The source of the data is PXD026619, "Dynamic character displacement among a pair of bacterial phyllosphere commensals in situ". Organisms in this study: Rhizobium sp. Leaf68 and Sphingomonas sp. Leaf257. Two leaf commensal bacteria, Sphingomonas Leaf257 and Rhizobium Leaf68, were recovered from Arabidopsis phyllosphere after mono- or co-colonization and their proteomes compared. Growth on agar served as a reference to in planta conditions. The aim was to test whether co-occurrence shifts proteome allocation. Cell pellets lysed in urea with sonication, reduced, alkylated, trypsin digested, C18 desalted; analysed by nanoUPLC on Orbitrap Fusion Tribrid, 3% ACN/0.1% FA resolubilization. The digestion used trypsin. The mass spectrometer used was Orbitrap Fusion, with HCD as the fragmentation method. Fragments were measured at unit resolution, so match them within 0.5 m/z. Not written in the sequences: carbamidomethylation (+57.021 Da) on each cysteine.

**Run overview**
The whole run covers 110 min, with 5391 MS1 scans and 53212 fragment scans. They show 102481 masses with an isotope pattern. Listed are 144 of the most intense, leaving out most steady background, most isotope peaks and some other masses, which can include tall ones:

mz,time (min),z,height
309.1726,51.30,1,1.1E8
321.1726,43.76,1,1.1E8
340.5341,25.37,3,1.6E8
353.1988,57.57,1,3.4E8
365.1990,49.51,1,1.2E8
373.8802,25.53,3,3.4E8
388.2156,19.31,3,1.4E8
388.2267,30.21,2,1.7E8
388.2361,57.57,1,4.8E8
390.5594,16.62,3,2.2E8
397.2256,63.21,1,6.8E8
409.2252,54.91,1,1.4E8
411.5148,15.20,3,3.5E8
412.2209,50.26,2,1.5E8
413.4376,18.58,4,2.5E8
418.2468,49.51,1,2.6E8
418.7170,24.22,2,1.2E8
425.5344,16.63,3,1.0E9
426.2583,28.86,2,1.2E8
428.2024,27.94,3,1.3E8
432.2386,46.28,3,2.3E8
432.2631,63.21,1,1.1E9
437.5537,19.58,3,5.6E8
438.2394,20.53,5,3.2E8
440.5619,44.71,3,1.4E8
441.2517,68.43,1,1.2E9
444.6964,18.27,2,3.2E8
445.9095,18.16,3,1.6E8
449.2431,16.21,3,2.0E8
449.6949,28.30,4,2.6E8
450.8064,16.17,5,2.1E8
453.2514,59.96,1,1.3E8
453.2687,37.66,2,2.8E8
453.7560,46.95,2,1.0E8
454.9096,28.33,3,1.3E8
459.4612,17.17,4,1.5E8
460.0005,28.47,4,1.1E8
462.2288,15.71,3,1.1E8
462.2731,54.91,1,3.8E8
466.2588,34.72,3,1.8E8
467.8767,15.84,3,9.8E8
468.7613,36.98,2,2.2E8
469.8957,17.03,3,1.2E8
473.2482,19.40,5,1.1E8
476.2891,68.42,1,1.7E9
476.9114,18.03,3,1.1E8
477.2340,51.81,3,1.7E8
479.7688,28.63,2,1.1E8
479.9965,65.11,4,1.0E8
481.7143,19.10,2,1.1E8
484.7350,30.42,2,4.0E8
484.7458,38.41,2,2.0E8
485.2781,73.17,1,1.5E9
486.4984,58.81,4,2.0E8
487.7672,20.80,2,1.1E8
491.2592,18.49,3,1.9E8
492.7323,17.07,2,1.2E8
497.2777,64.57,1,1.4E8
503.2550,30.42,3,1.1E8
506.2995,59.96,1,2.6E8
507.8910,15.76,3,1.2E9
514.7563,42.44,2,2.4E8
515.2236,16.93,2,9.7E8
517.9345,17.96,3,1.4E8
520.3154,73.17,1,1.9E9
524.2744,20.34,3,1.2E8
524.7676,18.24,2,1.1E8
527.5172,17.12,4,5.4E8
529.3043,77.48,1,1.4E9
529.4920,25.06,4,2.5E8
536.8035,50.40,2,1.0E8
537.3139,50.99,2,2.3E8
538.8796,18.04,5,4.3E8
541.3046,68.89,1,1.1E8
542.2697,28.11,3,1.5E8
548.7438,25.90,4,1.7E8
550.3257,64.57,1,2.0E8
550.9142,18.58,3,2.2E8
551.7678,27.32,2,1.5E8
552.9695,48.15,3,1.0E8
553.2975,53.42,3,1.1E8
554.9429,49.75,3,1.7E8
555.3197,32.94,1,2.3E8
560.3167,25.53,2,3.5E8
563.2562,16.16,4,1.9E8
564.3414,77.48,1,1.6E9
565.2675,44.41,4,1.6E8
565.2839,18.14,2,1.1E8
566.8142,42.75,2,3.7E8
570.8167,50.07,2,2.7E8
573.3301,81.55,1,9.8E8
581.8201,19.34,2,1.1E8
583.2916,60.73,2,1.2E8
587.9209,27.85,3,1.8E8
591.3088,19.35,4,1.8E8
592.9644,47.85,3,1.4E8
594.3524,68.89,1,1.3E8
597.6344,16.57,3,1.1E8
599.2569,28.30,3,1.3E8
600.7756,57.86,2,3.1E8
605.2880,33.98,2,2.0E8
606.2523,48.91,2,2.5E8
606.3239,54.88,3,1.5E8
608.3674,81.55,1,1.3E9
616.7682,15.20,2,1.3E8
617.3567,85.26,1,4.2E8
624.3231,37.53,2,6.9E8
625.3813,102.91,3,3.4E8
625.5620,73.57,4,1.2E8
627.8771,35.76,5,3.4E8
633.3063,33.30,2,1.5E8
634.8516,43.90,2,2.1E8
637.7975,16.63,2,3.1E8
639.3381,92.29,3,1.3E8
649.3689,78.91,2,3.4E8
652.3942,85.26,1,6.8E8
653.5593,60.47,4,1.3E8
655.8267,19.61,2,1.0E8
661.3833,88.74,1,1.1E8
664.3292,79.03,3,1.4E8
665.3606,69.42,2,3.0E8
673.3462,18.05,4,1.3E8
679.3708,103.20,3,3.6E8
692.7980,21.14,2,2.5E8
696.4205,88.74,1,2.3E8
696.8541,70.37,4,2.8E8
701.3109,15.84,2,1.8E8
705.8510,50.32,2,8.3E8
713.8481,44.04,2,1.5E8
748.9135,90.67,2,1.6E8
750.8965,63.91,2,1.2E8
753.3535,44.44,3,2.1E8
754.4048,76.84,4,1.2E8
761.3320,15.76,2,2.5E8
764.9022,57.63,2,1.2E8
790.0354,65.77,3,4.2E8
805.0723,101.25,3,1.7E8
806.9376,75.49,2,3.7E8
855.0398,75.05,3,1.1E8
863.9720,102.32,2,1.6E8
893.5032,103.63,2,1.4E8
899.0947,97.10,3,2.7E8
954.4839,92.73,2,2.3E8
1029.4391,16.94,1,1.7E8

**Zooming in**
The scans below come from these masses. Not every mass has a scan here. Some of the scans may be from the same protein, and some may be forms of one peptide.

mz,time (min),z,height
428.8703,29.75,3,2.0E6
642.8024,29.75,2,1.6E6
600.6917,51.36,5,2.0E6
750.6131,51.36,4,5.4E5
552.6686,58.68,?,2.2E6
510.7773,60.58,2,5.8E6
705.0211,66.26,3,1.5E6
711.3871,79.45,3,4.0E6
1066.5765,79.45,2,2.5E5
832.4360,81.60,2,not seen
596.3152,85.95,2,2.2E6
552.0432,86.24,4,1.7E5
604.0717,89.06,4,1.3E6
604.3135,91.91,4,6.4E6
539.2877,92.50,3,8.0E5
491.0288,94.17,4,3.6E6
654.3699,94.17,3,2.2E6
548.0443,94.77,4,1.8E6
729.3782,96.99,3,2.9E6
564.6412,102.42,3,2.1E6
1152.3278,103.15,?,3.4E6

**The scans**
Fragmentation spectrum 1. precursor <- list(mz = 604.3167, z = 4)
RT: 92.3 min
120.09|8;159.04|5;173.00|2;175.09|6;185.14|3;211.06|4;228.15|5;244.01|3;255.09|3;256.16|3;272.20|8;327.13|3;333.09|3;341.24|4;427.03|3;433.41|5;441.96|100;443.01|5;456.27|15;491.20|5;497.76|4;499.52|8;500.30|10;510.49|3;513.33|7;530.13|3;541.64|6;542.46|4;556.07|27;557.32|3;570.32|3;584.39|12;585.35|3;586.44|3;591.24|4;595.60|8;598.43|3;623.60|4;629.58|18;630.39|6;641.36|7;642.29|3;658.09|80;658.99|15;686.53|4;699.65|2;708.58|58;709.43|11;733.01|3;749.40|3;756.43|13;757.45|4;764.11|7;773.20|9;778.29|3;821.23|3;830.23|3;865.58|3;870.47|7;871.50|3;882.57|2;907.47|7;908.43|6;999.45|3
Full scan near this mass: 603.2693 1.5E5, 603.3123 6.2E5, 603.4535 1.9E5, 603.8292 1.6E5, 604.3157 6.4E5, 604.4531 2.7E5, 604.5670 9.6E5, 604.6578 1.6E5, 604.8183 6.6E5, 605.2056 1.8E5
Assigned peaks: 120.09 [imm. F], 175.09 [y1], 228.15 [b2], 341.24 [b3], 441.96 [y7²⁺], 456.27 [b4], 500.30 [b10²⁺], 513.33 [b5], 556.07 [y9²⁺], 584.39 [b6], 585.35 [b6 isotope], 629.58 [y10²⁺], 641.36 [b7], 642.29 [b7 isotope], 658.09 [y11²⁺], 708.58 [y12²⁺], 756.43 [b8], 757.45 [b8 isotope], 773.20 [y13²⁺], 865.58 [y7-NH3], 870.47 [b9], 871.50 [b9 isotope], 882.57 [y7], 999.45 [b10]
Best hit: ARLN[Deamidated]GAGDNETGFLDPLREIVR - 0.98
From: Glutamate--cysteine ligase (NS319_17205, A0A147HSA8, Sphingomonas sanguinis)

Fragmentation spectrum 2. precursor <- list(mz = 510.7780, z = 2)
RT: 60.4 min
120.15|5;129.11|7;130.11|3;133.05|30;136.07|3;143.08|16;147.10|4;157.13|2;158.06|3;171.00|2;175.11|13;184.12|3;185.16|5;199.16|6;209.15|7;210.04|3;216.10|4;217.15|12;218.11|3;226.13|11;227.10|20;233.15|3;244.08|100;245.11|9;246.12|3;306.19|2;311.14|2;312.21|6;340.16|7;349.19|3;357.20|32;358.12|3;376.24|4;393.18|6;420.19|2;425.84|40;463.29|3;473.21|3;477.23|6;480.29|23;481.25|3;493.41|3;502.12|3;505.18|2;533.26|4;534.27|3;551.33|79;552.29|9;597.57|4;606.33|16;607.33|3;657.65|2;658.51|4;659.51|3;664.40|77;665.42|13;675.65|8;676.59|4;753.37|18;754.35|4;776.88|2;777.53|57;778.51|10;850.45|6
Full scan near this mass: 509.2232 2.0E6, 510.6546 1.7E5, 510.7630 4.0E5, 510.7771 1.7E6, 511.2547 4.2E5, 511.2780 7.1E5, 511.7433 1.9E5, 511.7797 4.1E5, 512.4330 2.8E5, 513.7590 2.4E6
Assigned peaks: 120.15 [imm. F], 157.13 [y1-H2O], 175.11 [y1], 216.10 [a2], 226.13 [b2-H2O], 227.10 [b2-NH3], 244.08 [b2], 340.16 [b3-NH3], 357.20 [b3], 358.12 [b3 isotope], 376.24 [y3-NH3], 393.18 [y3], 463.29 [y4-NH3], 480.29 [y4], 481.25 [y4 isotope], 533.26 [y5-H2O], 551.33 [y5], 552.29 [y5 isotope], 664.40 [y6], 665.42 [y6 isotope], 777.53 [y7], 778.51 [y7 isotope]
Best hit: DQLIASFAR - 0.99
From: Glutamate--cysteine ligase (NS319_17205, A0A147HSA8, Sphingomonas sanguinis)

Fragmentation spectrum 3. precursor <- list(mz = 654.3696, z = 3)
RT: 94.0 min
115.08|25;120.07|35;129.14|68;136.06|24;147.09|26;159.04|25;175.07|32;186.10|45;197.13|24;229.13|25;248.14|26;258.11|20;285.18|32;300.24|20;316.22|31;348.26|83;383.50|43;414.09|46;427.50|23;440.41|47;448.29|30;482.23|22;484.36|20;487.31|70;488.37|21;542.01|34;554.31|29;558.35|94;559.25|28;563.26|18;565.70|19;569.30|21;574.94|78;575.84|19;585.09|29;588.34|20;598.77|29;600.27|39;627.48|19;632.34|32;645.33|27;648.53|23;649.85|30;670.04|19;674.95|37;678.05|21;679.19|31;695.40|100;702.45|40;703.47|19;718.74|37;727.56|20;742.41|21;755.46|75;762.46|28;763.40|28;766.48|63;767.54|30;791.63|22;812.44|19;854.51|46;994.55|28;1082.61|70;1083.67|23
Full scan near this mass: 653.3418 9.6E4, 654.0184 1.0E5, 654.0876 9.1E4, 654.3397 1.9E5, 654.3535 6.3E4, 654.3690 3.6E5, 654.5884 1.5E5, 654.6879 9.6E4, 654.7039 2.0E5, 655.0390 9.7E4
Assigned peaks: 175.07 [y1], 229.13 [y2-NH3], 285.18 [b5²⁺], 300.24 [y3-NH3], 348.26 [y7²⁺], 440.41 [y9²⁺], 484.36 [b9²⁺], 487.31 [y5], 488.37 [y5 isotope], 542.01 [b10²⁺], 554.31 [y11²⁺], 558.35 [y6], 559.25 [y6 isotope], 569.30 [b5], 598.77 [b11²⁺], 648.53 [prec-H2O³⁺], 695.40 [y7], 702.45 [b13²⁺], 755.46 [b7], 766.48 [y8], 767.54 [y8 isotope], 854.51 [b8], 994.55 [y10], 1082.61 [b10], 1083.67 [b10 isotope]
Best hit: LRDIAGEVLDIAHAGLAAR - 0.99
From: Glutamate--cysteine ligase (NS319_17205, A0A147HSA8, Sphingomonas sanguinis)

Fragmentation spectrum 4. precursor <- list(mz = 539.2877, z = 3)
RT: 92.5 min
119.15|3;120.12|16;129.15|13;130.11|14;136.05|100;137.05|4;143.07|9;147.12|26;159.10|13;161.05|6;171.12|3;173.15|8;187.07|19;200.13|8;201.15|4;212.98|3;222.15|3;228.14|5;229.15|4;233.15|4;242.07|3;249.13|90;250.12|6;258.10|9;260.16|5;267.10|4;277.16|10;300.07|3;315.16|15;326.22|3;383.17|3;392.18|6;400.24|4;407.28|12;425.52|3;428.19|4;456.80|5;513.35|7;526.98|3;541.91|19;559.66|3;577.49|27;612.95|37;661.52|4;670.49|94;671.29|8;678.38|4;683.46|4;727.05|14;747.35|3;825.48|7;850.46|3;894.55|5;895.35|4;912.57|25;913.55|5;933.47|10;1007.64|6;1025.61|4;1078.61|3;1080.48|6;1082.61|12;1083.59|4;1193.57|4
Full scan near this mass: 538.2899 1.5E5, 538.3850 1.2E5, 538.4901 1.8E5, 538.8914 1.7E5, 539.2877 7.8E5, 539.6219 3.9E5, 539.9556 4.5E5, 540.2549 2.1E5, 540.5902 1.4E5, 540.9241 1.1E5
Assigned peaks: 120.12 [imm. F], 129.15 [y1-H2O], 130.11 [y1-NH3], 136.05 [imm. Y], 147.12 [y1], 249.13 [a2], 260.16 [y2], 277.16 [b2], 392.18 [b3], 407.28 [y3], 456.80 [y7²⁺], 513.35 [y8²⁺], 541.91 [y9²⁺], 577.49 [y10²⁺], 612.95 [y11²⁺], 670.49 [y12²⁺], 678.38 [y5], 727.05 [y13²⁺], 825.48 [y6], 912.57 [y7], 913.55 [y7 isotope], 1025.61 [y8], 1082.61 [y9], 1083.59 [y9 isotope]
Best hit: YIDAAGLSFRDFLK - 0.99
From: Glutamate--cysteine ligase (NS319_17205, A0A147HSA8, Sphingomonas sanguinis)

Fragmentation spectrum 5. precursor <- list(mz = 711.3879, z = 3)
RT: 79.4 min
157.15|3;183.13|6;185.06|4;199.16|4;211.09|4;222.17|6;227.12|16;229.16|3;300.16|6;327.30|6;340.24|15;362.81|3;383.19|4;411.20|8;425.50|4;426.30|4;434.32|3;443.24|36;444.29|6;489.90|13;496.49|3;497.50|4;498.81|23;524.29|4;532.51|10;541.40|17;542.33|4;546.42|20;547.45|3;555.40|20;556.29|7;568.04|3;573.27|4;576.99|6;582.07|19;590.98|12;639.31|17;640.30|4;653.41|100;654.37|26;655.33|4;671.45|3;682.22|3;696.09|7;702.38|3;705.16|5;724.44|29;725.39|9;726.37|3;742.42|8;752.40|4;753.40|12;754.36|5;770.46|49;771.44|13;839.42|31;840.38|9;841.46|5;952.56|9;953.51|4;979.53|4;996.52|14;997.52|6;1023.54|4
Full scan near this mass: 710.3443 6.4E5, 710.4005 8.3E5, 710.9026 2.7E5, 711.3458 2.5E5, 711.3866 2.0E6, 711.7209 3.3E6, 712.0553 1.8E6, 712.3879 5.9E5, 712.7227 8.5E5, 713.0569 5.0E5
Assigned peaks: 183.13 [b2-NH3], 222.17 [y5²⁺], 362.81 [y8²⁺], 434.32 [b8²⁺], 443.24 [y5], 444.29 [y5 isotope], 489.90 [b9-H2O²⁺], 498.81 [b9²⁺], 546.42 [b10-H2O²⁺], 555.40 [b10²⁺], 582.07 [b11-H2O²⁺], 590.98 [b11²⁺], 653.41 [y7], 671.45 [b6], 724.44 [y8], 725.39 [y8 isotope], 742.42 [a7], 752.40 [b7-H2O], 753.40 [b7-NH3], 754.36 [b7-NH3 isotope], 770.46 [b7], 771.44 [b7 isotope], 839.42 [y9], 840.38 [y9 isotope], 952.56 [y10], 953.51 [y10 isotope], 996.52 [b9], 997.52 [b9 isotope], 1023.54 [y11]
Best hit: QALRDSVPELALDAPLPGGGR - 0.99
From: Glutamate--cysteine ligase (NS319_17205, A0A147HSA8, Sphingomonas sanguinis)

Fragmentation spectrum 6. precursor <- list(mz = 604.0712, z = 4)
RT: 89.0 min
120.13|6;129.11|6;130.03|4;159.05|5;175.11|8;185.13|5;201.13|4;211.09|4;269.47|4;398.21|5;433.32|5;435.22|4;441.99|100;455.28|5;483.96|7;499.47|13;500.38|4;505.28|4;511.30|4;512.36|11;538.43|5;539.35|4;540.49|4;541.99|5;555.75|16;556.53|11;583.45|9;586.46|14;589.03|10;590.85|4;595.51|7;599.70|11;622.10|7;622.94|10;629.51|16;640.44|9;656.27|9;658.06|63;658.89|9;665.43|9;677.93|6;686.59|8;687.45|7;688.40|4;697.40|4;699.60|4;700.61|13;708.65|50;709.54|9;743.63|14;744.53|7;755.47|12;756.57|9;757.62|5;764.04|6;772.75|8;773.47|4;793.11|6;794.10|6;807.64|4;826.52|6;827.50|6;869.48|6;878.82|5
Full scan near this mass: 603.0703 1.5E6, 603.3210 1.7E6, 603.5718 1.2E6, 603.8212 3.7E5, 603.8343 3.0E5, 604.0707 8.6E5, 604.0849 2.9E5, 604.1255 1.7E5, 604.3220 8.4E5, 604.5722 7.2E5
Compared with scan 1, this peptide measures about 0.98 Da lighter. The peaks in common include scan 1's y1, y7²⁺, y10²⁺, y11²⁺ and y12²⁺.
Assigned peaks: 120.13 [imm. F], 175.11 [y1], 441.99 [y7²⁺], 455.28 [b4], 512.36 [b5], 583.45 [b6], 599.70 [prec-H2O⁴⁺], 629.51 [y10²⁺], 640.44 [b7], 658.06 [y11²⁺], 708.65 [y12²⁺], 755.47 [b8], 869.48 [b9]
Best hit: ARLNGAGDNETGFLDPLREIVR - 0.99
From: Glutamate--cysteine ligase (NS319_17205, A0A147HSA8, Sphingomonas sanguinis)

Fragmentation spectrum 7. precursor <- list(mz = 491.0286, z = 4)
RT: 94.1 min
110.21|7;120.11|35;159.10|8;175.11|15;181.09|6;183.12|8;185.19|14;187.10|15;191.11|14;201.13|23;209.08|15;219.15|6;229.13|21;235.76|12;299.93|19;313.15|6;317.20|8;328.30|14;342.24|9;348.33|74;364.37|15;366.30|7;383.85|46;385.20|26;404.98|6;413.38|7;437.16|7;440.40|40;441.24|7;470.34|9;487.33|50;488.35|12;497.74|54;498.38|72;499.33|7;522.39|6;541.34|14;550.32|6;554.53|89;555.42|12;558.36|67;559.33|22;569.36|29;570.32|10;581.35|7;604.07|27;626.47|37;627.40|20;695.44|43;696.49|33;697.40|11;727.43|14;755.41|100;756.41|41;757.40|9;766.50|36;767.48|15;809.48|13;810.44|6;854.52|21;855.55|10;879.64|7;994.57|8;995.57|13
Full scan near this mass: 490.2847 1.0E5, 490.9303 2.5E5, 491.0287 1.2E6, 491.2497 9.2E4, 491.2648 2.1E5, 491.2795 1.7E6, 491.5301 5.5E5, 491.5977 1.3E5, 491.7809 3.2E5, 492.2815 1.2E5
Same neutral mass as scan 3, at another charge and at about the same time. Shared peaks include that scan's y5, y6, y7, y7²⁺, y8, y9²⁺, y10 and y11²⁺.
Assigned peaks: 110.21 [imm. H], 159.10 [y3²⁺], 175.11 [y1], 229.13 [y2-NH3], 317.20 [y3], 348.33 [y7²⁺], 383.85 [y8²⁺], 385.20 [b3], 413.38 [y4-NH3], 440.40 [y9²⁺], 470.34 [y5-NH3 or a4], 487.33 [y5], 488.35 [y5 isotope], 497.74 [y10²⁺], 498.38 [b4], 499.33 [b4 isotope], 541.34 [y6-NH3 or a5], 554.53 [y11²⁺], 558.36 [y6], 559.33 [y6 isotope], 569.36 [b5], 570.32 [b5 isotope], 604.07 [y12²⁺], 626.47 [b6], 695.44 [y7], 727.43 [a7], 755.41 [b7], 756.41 [b7 isotope], 766.50 [y8], 767.48 [y8 isotope], 854.52 [b8], 855.55 [b8 isotope], 879.64 [y9], 994.57 [y10]
Best hit: LRDIAGEVLDIAHAGLAAR - 0.99
From: Glutamate--cysteine ligase (NS319_17205, A0A147HSA8, Sphingomonas sanguinis)

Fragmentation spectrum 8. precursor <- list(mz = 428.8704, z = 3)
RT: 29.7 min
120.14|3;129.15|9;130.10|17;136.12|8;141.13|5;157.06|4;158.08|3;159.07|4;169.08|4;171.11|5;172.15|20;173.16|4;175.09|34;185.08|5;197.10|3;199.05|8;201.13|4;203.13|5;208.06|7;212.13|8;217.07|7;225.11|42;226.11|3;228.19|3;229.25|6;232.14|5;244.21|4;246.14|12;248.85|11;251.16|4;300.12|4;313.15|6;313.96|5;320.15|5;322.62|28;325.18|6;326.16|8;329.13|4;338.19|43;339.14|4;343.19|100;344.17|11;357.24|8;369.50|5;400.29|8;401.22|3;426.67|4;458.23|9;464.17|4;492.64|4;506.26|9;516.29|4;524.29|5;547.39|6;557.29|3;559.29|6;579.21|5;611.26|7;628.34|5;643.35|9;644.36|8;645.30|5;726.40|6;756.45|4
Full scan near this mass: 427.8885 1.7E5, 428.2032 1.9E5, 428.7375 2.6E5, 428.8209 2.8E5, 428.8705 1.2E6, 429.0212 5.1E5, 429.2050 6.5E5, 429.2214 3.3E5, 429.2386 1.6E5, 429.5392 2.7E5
Assigned peaks: 157.06 [y1-H2O], 159.07 [imm. W], 172.15 [y3²⁺], 175.09 [y1], 197.10 [a2], 225.11 [b2], 246.14 [y2], 320.15 [b3-H2O], 325.18 [y3-H2O], 326.16 [y3-NH3], 338.19 [b3], 343.19 [y3], 458.23 [y4], 506.26 [b4-H2O], 524.29 [b4], 559.29 [y5], 611.26 [b5], 726.40 [b6]
Best hit: SHIWSDTDPAR - 0.99
From: Glutamate--cysteine ligase (NS319_17205, A0A147HSA8, Sphingomonas sanguinis)

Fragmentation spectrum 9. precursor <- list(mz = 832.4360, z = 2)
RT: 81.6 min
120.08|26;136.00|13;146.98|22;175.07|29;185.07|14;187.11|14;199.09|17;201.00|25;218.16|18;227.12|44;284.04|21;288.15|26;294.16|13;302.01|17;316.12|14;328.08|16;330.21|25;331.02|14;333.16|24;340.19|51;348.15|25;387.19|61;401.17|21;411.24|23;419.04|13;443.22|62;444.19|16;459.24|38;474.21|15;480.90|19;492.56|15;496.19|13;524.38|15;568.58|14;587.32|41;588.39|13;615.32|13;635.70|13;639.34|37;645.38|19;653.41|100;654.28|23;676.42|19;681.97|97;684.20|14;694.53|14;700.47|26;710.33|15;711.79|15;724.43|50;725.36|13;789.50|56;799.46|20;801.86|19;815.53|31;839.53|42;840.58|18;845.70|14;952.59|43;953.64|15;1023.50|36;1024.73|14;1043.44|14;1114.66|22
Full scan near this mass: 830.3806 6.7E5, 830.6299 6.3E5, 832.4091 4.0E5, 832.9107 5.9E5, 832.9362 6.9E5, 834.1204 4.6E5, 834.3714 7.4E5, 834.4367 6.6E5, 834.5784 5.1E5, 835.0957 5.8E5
Relative to scan 5, the neutral mass is about 468.28 Da lighter. The peaks in common include that scan's y5, y7, y8, y9, y10 and y11. Shifted by that mass: scan 5's b7 to 302.01 (b3 here).
Assigned peaks: 175.07 [y1 or a2], 185.07 [b2-H2O], 284.04 [b3-H2O], 302.01 [b3], 443.22 [y5], 444.19 [y5 isotope], 653.41 [y7], 654.28 [y7 isotope], 681.97 [y14²⁺], 724.43 [y8], 725.36 [y8 isotope], 839.53 [y9], 840.58 [y9 isotope], 952.59 [y10], 953.64 [y10 isotope], 1023.50 [y11]
Best hit: DSVPELALDAPLPGGGR - 0.99
From: Glutamate--cysteine ligase (NS319_17205, A0A147HSA8, Sphingomonas sanguinis)

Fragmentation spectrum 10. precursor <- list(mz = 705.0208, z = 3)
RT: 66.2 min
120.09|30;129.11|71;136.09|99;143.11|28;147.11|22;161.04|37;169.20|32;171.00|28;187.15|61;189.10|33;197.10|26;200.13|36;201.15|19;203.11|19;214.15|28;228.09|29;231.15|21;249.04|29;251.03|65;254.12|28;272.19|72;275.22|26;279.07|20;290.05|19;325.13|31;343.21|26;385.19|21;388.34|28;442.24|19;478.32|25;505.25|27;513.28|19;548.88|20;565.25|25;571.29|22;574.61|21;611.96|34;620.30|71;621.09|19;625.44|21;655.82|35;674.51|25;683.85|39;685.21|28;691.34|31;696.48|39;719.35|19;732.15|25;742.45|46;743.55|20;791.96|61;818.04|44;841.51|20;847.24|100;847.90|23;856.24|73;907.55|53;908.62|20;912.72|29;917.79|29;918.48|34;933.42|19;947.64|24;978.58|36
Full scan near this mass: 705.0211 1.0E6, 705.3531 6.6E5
Assigned peaks: 129.11 [y1-H2O], 136.09 [imm. Y], 147.11 [y1], 161.04 [a2], 171.00 [b2-H2O], 189.10 [b2], 275.22 [y2], 290.05 [b3], 385.19 [b4-H2O], 505.25 [y4], 513.28 [b5-H2O], 571.29 [y10²⁺ or y15³⁺], 620.30 [y5], 685.21 [y12²⁺], 691.34 [y6], 742.45 [y13²⁺], 791.96 [y14²⁺], 856.24 [y15²⁺], 907.55 [y8], 908.62 [y8 isotope], 912.72 [y16²⁺], 978.58 [y9]
Best hit: TSTIQVNLDYASEADMVKK - 0.99
From: Glutamate--cysteine ligase (NS319_17205, A0A147HSA8, Sphingomonas sanguinis)

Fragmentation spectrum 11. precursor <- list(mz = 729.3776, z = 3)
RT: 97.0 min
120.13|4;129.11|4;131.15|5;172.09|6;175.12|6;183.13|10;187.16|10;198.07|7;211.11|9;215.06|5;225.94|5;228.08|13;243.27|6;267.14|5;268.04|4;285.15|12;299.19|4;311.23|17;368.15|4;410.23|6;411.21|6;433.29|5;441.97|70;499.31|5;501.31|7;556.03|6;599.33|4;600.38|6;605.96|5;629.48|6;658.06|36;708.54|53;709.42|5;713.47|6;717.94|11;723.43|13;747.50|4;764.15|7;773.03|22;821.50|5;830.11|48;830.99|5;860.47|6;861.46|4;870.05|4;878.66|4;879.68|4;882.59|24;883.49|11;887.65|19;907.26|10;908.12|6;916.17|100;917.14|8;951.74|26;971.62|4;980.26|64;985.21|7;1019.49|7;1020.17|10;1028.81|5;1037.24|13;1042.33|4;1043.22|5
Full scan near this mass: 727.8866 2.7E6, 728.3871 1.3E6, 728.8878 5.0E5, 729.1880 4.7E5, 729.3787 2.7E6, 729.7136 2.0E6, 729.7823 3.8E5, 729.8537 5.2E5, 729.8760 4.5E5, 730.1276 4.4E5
Against scan 6, this peptide measures about 227.14 Da lighter. Recurring here: scan 6's y1, y7²⁺, y10²⁺, y11²⁺ and y12²⁺. Moved by the same mass: that scan's b4 to 228.08 (b2 here), b5 to 285.15 (b3 here).
Assigned peaks: 120.13 [imm. F], 175.12 [y1], 211.11 [b2-NH3], 228.08 [b2], 267.14 [b3-H2O], 285.15 [b3], 441.97 [y7²⁺], 629.48 [y10²⁺], 658.06 [y11²⁺], 708.54 [y12²⁺], 723.43 [prec-H2O³⁺], 773.03 [y13²⁺], 830.11 [y14²⁺], 882.59 [y7], 883.49 [y7 isotope], 887.65 [y15²⁺], 907.26 [y16-H2O²⁺ or y16-NH3²⁺], 916.17 [y16²⁺], 951.74 [y17²⁺], 980.26 [y18²⁺], 1037.24 [y19²⁺]
Best hit: LNGAGDNETGFLDPLREIVR - 0.99
From: Glutamate--cysteine ligase (NS319_17205, A0A147HSA8, Sphingomonas sanguinis)

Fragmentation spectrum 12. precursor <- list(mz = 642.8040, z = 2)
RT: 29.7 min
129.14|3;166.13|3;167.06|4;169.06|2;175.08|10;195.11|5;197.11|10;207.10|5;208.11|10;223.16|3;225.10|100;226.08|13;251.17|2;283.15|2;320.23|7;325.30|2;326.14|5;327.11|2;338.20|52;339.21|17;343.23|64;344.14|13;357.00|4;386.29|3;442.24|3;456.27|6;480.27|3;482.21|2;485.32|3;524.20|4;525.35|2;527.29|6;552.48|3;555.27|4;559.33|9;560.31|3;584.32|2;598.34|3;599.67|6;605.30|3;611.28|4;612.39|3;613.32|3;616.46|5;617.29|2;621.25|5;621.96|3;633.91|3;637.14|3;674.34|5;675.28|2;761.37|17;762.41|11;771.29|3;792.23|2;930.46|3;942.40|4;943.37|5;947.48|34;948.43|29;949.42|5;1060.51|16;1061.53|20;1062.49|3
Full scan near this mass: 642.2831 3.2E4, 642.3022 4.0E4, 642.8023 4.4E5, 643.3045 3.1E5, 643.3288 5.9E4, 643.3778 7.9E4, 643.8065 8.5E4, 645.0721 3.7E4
Same neutral mass as scan 8, in a different charge state and at about the same time. Recurring here: that scan's b2, b3, b4, b5, y1, y3 and y5.
Assigned peaks: 175.08 [y1], 197.11 [a2], 207.10 [b2-H2O], 208.11 [b2-NH3], 225.10 [b2], 320.23 [b3-H2O], 325.30 [y3-H2O], 326.14 [y3-NH3], 338.20 [b3], 343.23 [y3], 524.20 [b4], 559.33 [y5], 560.31 [y5 isotope], 611.28 [b5], 633.91 [prec-H2O²⁺], 674.34 [y6], 675.28 [y6 isotope], 761.37 [y7], 762.41 [y7 isotope], 930.46 [y8-NH3], 942.40 [b8], 947.48 [y8], 1060.51 [y9]
Best hit: SHIWSDTDPAR - 0.99
From: Glutamate--cysteine ligase (NS319_17205, A0A147HSA8, Sphingomonas sanguinis)

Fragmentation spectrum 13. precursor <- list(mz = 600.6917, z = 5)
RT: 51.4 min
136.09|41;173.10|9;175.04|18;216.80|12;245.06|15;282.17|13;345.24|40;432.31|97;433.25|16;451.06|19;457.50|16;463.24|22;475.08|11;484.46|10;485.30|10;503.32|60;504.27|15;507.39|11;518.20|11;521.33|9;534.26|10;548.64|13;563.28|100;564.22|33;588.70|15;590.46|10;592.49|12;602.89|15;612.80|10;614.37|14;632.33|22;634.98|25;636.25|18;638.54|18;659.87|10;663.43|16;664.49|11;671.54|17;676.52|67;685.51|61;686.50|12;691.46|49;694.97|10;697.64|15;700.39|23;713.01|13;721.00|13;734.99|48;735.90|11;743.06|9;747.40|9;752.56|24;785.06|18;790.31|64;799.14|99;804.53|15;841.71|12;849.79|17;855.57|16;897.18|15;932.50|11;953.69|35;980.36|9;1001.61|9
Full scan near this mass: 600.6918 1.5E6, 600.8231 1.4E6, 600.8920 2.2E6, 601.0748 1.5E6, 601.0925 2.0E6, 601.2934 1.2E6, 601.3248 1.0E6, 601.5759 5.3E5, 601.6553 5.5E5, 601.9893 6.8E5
Assigned peaks: 136.09 [imm. Y], 173.10 [y3²⁺], 175.04 [y1], 216.80 [y4²⁺], 345.24 [y3], 432.31 [y4], 433.25 [y4 isotope], 503.32 [y5], 504.27 [y5 isotope], 521.33 [b9²⁺ or b14³⁺], 602.89 [b10²⁺], 614.37 [y6-H2O], 632.33 [y6], 638.54 [b11²⁺], 694.97 [b12²⁺], 747.40 [y7], 790.31 [b21³⁺], 953.69 [b17²⁺]
Best hit: IGTEHEKFVYALGDHHAPSYDEASGIR - 0.99
From: Glutamate--cysteine ligase (NS319_17205, A0A147HSA8, Sphingomonas sanguinis)

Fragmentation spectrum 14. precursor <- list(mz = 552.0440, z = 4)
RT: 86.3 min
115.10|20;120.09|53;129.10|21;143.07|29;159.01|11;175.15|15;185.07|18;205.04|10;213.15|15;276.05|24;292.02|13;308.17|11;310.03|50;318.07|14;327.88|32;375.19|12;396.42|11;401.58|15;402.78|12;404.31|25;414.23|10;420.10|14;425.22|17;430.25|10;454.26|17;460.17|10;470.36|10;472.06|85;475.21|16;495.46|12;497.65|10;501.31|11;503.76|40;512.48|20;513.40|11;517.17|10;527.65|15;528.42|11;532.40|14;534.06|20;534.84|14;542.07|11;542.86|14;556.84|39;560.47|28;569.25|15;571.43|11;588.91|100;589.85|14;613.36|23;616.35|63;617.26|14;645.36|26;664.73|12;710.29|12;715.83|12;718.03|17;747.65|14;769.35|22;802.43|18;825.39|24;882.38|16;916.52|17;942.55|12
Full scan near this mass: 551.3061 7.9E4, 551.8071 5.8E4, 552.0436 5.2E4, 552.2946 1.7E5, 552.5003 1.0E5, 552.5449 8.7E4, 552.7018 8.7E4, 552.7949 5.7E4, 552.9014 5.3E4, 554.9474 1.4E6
Assigned peaks: 115.10 [a2], 120.09 [imm. F], 143.07 [b2], 159.01 [imm. W], 175.15 [y1], 276.05 [y2], 404.31 [y3], 425.22 [b5-H2O], 475.21 [y7²⁺], 501.31 [y4-H2O], 503.76 [y8²⁺], 560.47 [y9²⁺], 588.91 [y10²⁺], 613.36 [b7], 616.35 [y5], 617.26 [y5 isotope], 645.36 [y11²⁺], 747.65 [y13²⁺], 769.35 [b9], 802.43 [y6], 825.39 [y15²⁺], 916.52 [b10]
Best hit: AAGDKLGVGFLGLGM[Oxidation]WPDKTR - 0.99
From: Glutamate--cysteine ligase (NS319_17205, A0A147HSA8, Sphingomonas sanguinis)

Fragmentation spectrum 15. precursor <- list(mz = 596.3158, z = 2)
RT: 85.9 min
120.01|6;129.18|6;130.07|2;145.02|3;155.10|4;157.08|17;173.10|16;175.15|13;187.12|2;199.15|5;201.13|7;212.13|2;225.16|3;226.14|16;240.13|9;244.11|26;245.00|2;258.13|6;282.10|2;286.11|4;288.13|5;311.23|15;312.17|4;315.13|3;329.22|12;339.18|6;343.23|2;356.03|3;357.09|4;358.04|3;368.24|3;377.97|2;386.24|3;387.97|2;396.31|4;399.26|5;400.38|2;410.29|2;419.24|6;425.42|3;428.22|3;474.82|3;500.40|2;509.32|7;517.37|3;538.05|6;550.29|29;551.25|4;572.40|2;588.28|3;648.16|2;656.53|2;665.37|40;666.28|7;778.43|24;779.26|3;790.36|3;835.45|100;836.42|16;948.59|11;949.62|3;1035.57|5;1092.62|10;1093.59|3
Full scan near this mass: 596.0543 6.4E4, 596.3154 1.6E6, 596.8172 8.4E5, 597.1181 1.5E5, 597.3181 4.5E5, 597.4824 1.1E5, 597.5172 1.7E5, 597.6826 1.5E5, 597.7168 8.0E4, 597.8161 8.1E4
Assigned peaks: 129.18 [a2], 157.08 [b2], 175.15 [y1], 226.14 [b3-H2O], 244.11 [b3], 288.13 [y2], 329.22 [a4], 339.18 [b4-H2O], 386.24 [a5], 396.31 [b5-H2O], 419.24 [y3], 474.82 [y8²⁺], 550.29 [y4], 551.25 [y4 isotope], 665.37 [y5], 666.28 [y5 isotope], 778.43 [y6], 779.26 [y6 isotope], 835.45 [y7], 836.42 [y7 isotope], 948.59 [y8], 949.62 [y8 isotope], 1035.57 [y9], 1092.62 [y10], 1093.59 [y10 isotope]
Best hit: VGSLGLDMMLR - 0.99
From: Glutamate--cysteine ligase (NS319_17205, A0A147HSA8, Sphingomonas sanguinis)

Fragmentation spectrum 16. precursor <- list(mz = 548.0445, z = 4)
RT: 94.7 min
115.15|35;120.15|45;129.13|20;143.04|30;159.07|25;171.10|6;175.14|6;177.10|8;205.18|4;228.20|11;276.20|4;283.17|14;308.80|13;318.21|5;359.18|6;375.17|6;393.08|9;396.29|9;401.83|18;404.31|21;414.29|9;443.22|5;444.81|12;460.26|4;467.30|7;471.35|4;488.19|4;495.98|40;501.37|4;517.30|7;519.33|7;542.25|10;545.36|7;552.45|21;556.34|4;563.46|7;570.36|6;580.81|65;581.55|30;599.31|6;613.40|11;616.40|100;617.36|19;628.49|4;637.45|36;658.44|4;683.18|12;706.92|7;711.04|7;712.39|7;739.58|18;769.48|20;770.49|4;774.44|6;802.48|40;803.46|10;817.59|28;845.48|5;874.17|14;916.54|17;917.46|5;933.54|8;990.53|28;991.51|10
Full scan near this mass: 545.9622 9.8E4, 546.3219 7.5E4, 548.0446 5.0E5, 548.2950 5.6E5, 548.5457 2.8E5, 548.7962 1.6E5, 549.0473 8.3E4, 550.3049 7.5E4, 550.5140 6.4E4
Relative to scan 14, this peptide measures about 16.00 Da lighter. The peaks in common include scan 14's b7, b9, b10, y1, y2, y3, y5 and y6. Shifted by that mass, divided by the ion's charge: scan 14's y7²⁺ to 467.30, y8²⁺ to 495.98, y9²⁺ to 552.45, y10²⁺ to 580.81, y11²⁺ to 637.45.
Assigned peaks: 115.15 [a2], 120.15 [imm. F], 143.04 [b2], 159.07 [imm. W], 175.14 [y1], 276.20 [y2], 308.80 [y5²⁺], 401.83 [y6²⁺], 404.31 [y3], 443.22 [b5], 467.30 [y7²⁺], 495.98 [y8²⁺], 501.37 [y4-H2O], 519.33 [y4], 552.45 [y9²⁺], 556.34 [b6], 580.81 [y10²⁺], 599.31 [y5-NH3], 613.40 [b7], 616.40 [y5], 617.36 [y5 isotope], 637.45 [y11²⁺], 683.18 [y19³⁺], 711.04 [y12²⁺], 712.39 [b8], 739.58 [y13²⁺], 769.48 [b9], 770.49 [b9 isotope], 802.48 [y6], 803.46 [y6 isotope], 817.59 [y15²⁺], 874.17 [y16²⁺], 916.54 [b10], 917.46 [b10 isotope], 933.54 [y7], 990.53 [y8], 991.51 [y8 isotope]
Best hit: AAGDKLGVGFLGLGMWPDKTR - 0.99
From: Glutamate--cysteine ligase (NS319_17205, A0A147HSA8, Sphingomonas sanguinis)

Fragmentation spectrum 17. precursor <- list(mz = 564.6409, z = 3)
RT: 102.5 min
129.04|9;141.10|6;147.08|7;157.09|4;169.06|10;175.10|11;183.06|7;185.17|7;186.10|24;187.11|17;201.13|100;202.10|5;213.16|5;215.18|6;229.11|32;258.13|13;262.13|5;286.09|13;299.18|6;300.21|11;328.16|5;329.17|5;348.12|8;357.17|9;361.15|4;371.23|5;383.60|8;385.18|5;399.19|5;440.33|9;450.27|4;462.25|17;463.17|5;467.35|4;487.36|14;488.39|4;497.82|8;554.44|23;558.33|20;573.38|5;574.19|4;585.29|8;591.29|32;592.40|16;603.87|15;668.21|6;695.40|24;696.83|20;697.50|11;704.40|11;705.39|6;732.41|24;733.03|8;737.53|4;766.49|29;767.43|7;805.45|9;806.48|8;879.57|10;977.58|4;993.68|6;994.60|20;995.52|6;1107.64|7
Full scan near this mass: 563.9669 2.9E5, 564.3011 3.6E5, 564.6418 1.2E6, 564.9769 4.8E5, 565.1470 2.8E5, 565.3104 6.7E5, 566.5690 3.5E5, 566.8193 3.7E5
Against scan 7, this peptide measures about 269.18 Da lighter. Shared peaks include scan 7's y7, y8, y8²⁺, y9, y9²⁺, y10, y10²⁺ and y11²⁺. Shifted by that mass: that scan's b4 to 229.11 (b2 here), b5 to 300.21 (b3 here), b6 to 357.17 (b4 here), b8 to 585.29 (b6 here).
Assigned peaks: 157.09 [y1-H2O], 175.10 [y1], 201.13 [a2], 229.11 [b2], 299.18 [y3-H2O], 300.21 [b3], 357.17 [b4], 383.60 [y8²⁺], 440.33 [y9²⁺], 487.36 [y5], 488.39 [y5 isotope], 497.82 [y10²⁺], 554.44 [y11²⁺], 558.33 [y6], 585.29 [b6], 695.40 [y7], 696.83 [y14²⁺], 732.41 [y15²⁺], 766.49 [y8], 767.43 [y8 isotope], 879.57 [y9], 977.58 [y10-NH3], 994.60 [y10], 995.52 [y10 isotope], 1107.64 [y11]
Best hit: DIAGEVLDIAHAGLAAR - 0.99
From: Glutamate--cysteine ligase (NS319_17205, A0A147HSA8, Sphingomonas sanguinis)

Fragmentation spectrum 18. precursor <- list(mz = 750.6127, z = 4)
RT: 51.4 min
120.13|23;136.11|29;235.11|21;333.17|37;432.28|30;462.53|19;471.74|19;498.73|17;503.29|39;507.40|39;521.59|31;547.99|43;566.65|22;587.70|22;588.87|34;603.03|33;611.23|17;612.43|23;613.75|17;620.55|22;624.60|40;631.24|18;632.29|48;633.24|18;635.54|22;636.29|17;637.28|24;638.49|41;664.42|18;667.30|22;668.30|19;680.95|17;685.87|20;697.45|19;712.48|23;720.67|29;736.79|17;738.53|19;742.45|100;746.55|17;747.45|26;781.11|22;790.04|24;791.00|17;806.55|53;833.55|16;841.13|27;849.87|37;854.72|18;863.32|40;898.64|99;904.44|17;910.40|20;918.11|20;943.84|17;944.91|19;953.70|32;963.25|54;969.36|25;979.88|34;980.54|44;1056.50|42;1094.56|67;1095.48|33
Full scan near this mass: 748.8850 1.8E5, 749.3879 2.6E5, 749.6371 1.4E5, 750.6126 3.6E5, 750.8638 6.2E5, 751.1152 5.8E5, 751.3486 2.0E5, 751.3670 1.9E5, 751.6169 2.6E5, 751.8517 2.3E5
Same neutral mass as scan 13, in a different charge state and at about the same time. Recurring here: scan 13's b10²⁺, b11²⁺, b17²⁺, y4, y5, y6 and y7.
Assigned peaks: 120.13 [imm. F], 136.11 [imm. Y], 432.28 [y4], 471.74 [b8²⁺], 503.29 [y5], 547.99 [y10²⁺], 603.03 [b10²⁺], 612.43 [b16³⁺], 632.29 [y6], 633.24 [y6 isotope], 636.29 [b17³⁺], 638.49 [b11²⁺], 667.30 [b6], 720.67 [y13²⁺], 747.45 [y7], 781.11 [b14²⁺], 806.55 [y15²⁺], 849.87 [b15²⁺], 863.32 [y16²⁺], 898.64 [y17²⁺], 910.40 [y8], 918.11 [b16²⁺], 953.70 [b17²⁺], 979.88 [y18²⁺], 1094.56 [y10], 1095.48 [y10 isotope]
Best hit: IGTEHEKFVYALGDHHAPSYDEASGIR - 0.99
From: Glutamate--cysteine ligase (NS319_17205, A0A147HSA8, Sphingomonas sanguinis)

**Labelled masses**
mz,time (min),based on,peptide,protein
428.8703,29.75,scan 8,SHIWSDTDPAR,Glutamate--cysteine ligase (A0A147HSA8)
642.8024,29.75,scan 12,SHIWSDTDPAR,Glutamate--cysteine ligase (A0A147HSA8)
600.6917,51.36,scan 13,IGTEHEKFVYALGDHHAPSYDEASGIR,Glutamate--cysteine ligase (A0A147HSA8)
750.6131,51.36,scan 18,IGTEHEKFVYALGDHHAPSYDEASGIR,Glutamate--cysteine ligase (A0A147HSA8)
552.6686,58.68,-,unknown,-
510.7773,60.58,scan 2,DQLIASFAR,Glutamate--cysteine ligase (A0A147HSA8)
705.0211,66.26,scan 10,TSTIQVNLDYASEADMVKK,Glutamate--cysteine ligase (A0A147HSA8)
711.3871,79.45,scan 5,QALRDSVPELALDAPLPGGGR,Glutamate--cysteine ligase (A0A147HSA8)
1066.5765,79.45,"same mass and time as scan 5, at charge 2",QALRDSVPELALDAPLPGGGR,Glutamate--cysteine ligase (A0A147HSA8)
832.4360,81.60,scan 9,DSVPELALDAPLPGGGR,Glutamate--cysteine ligase (A0A147HSA8)
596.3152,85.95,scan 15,VGSLGLDMMLR,Glutamate--cysteine ligase (A0A147HSA8)
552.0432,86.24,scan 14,AAGDKLGVGFLGLGM[Oxidation]WPDKTR,Glutamate--cysteine ligase (A0A147HSA8)
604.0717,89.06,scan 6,ARLNGAGDNETGFLDPLREIVR,Glutamate--cysteine ligase (A0A147HSA8)
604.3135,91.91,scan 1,ARLN[Deamidated]GAGDNETGFLDPLREIVR,Glutamate--cysteine ligase (A0A147HSA8)
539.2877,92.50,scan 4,YIDAAGLSFRDFLK,Glutamate--cysteine ligase (A0A147HSA8)
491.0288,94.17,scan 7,LRDIAGEVLDIAHAGLAAR,Glutamate--cysteine ligase (A0A147HSA8)
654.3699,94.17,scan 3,LRDIAGEVLDIAHAGLAAR,Glutamate--cysteine ligase (A0A147HSA8)
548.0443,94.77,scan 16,AAGDKLGVGFLGLGMWPDKTR,Glutamate--cysteine ligase (A0A147HSA8)
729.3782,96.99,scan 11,LNGAGDNETGFLDPLREIVR,Glutamate--cysteine ligase (A0A147HSA8)
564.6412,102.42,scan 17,DIAGEVLDIAHAGLAAR,Glutamate--cysteine ligase (A0A147HSA8)
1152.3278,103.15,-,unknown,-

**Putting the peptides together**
- Scans 1, 2, 3, 4, 5, 6, 7, 8, 9, 10, 11, 12, 13, 14, 15, 16, 17 and 18: 13 peptides of Glutamate--cysteine ligase (NS319_17205, A0A147HSA8, Sphingomonas sanguinis). These scans cover residues 18-26, 36-62, 126-146, 167-196, 229-239, 274-287 and 366-427 of its 457 residues.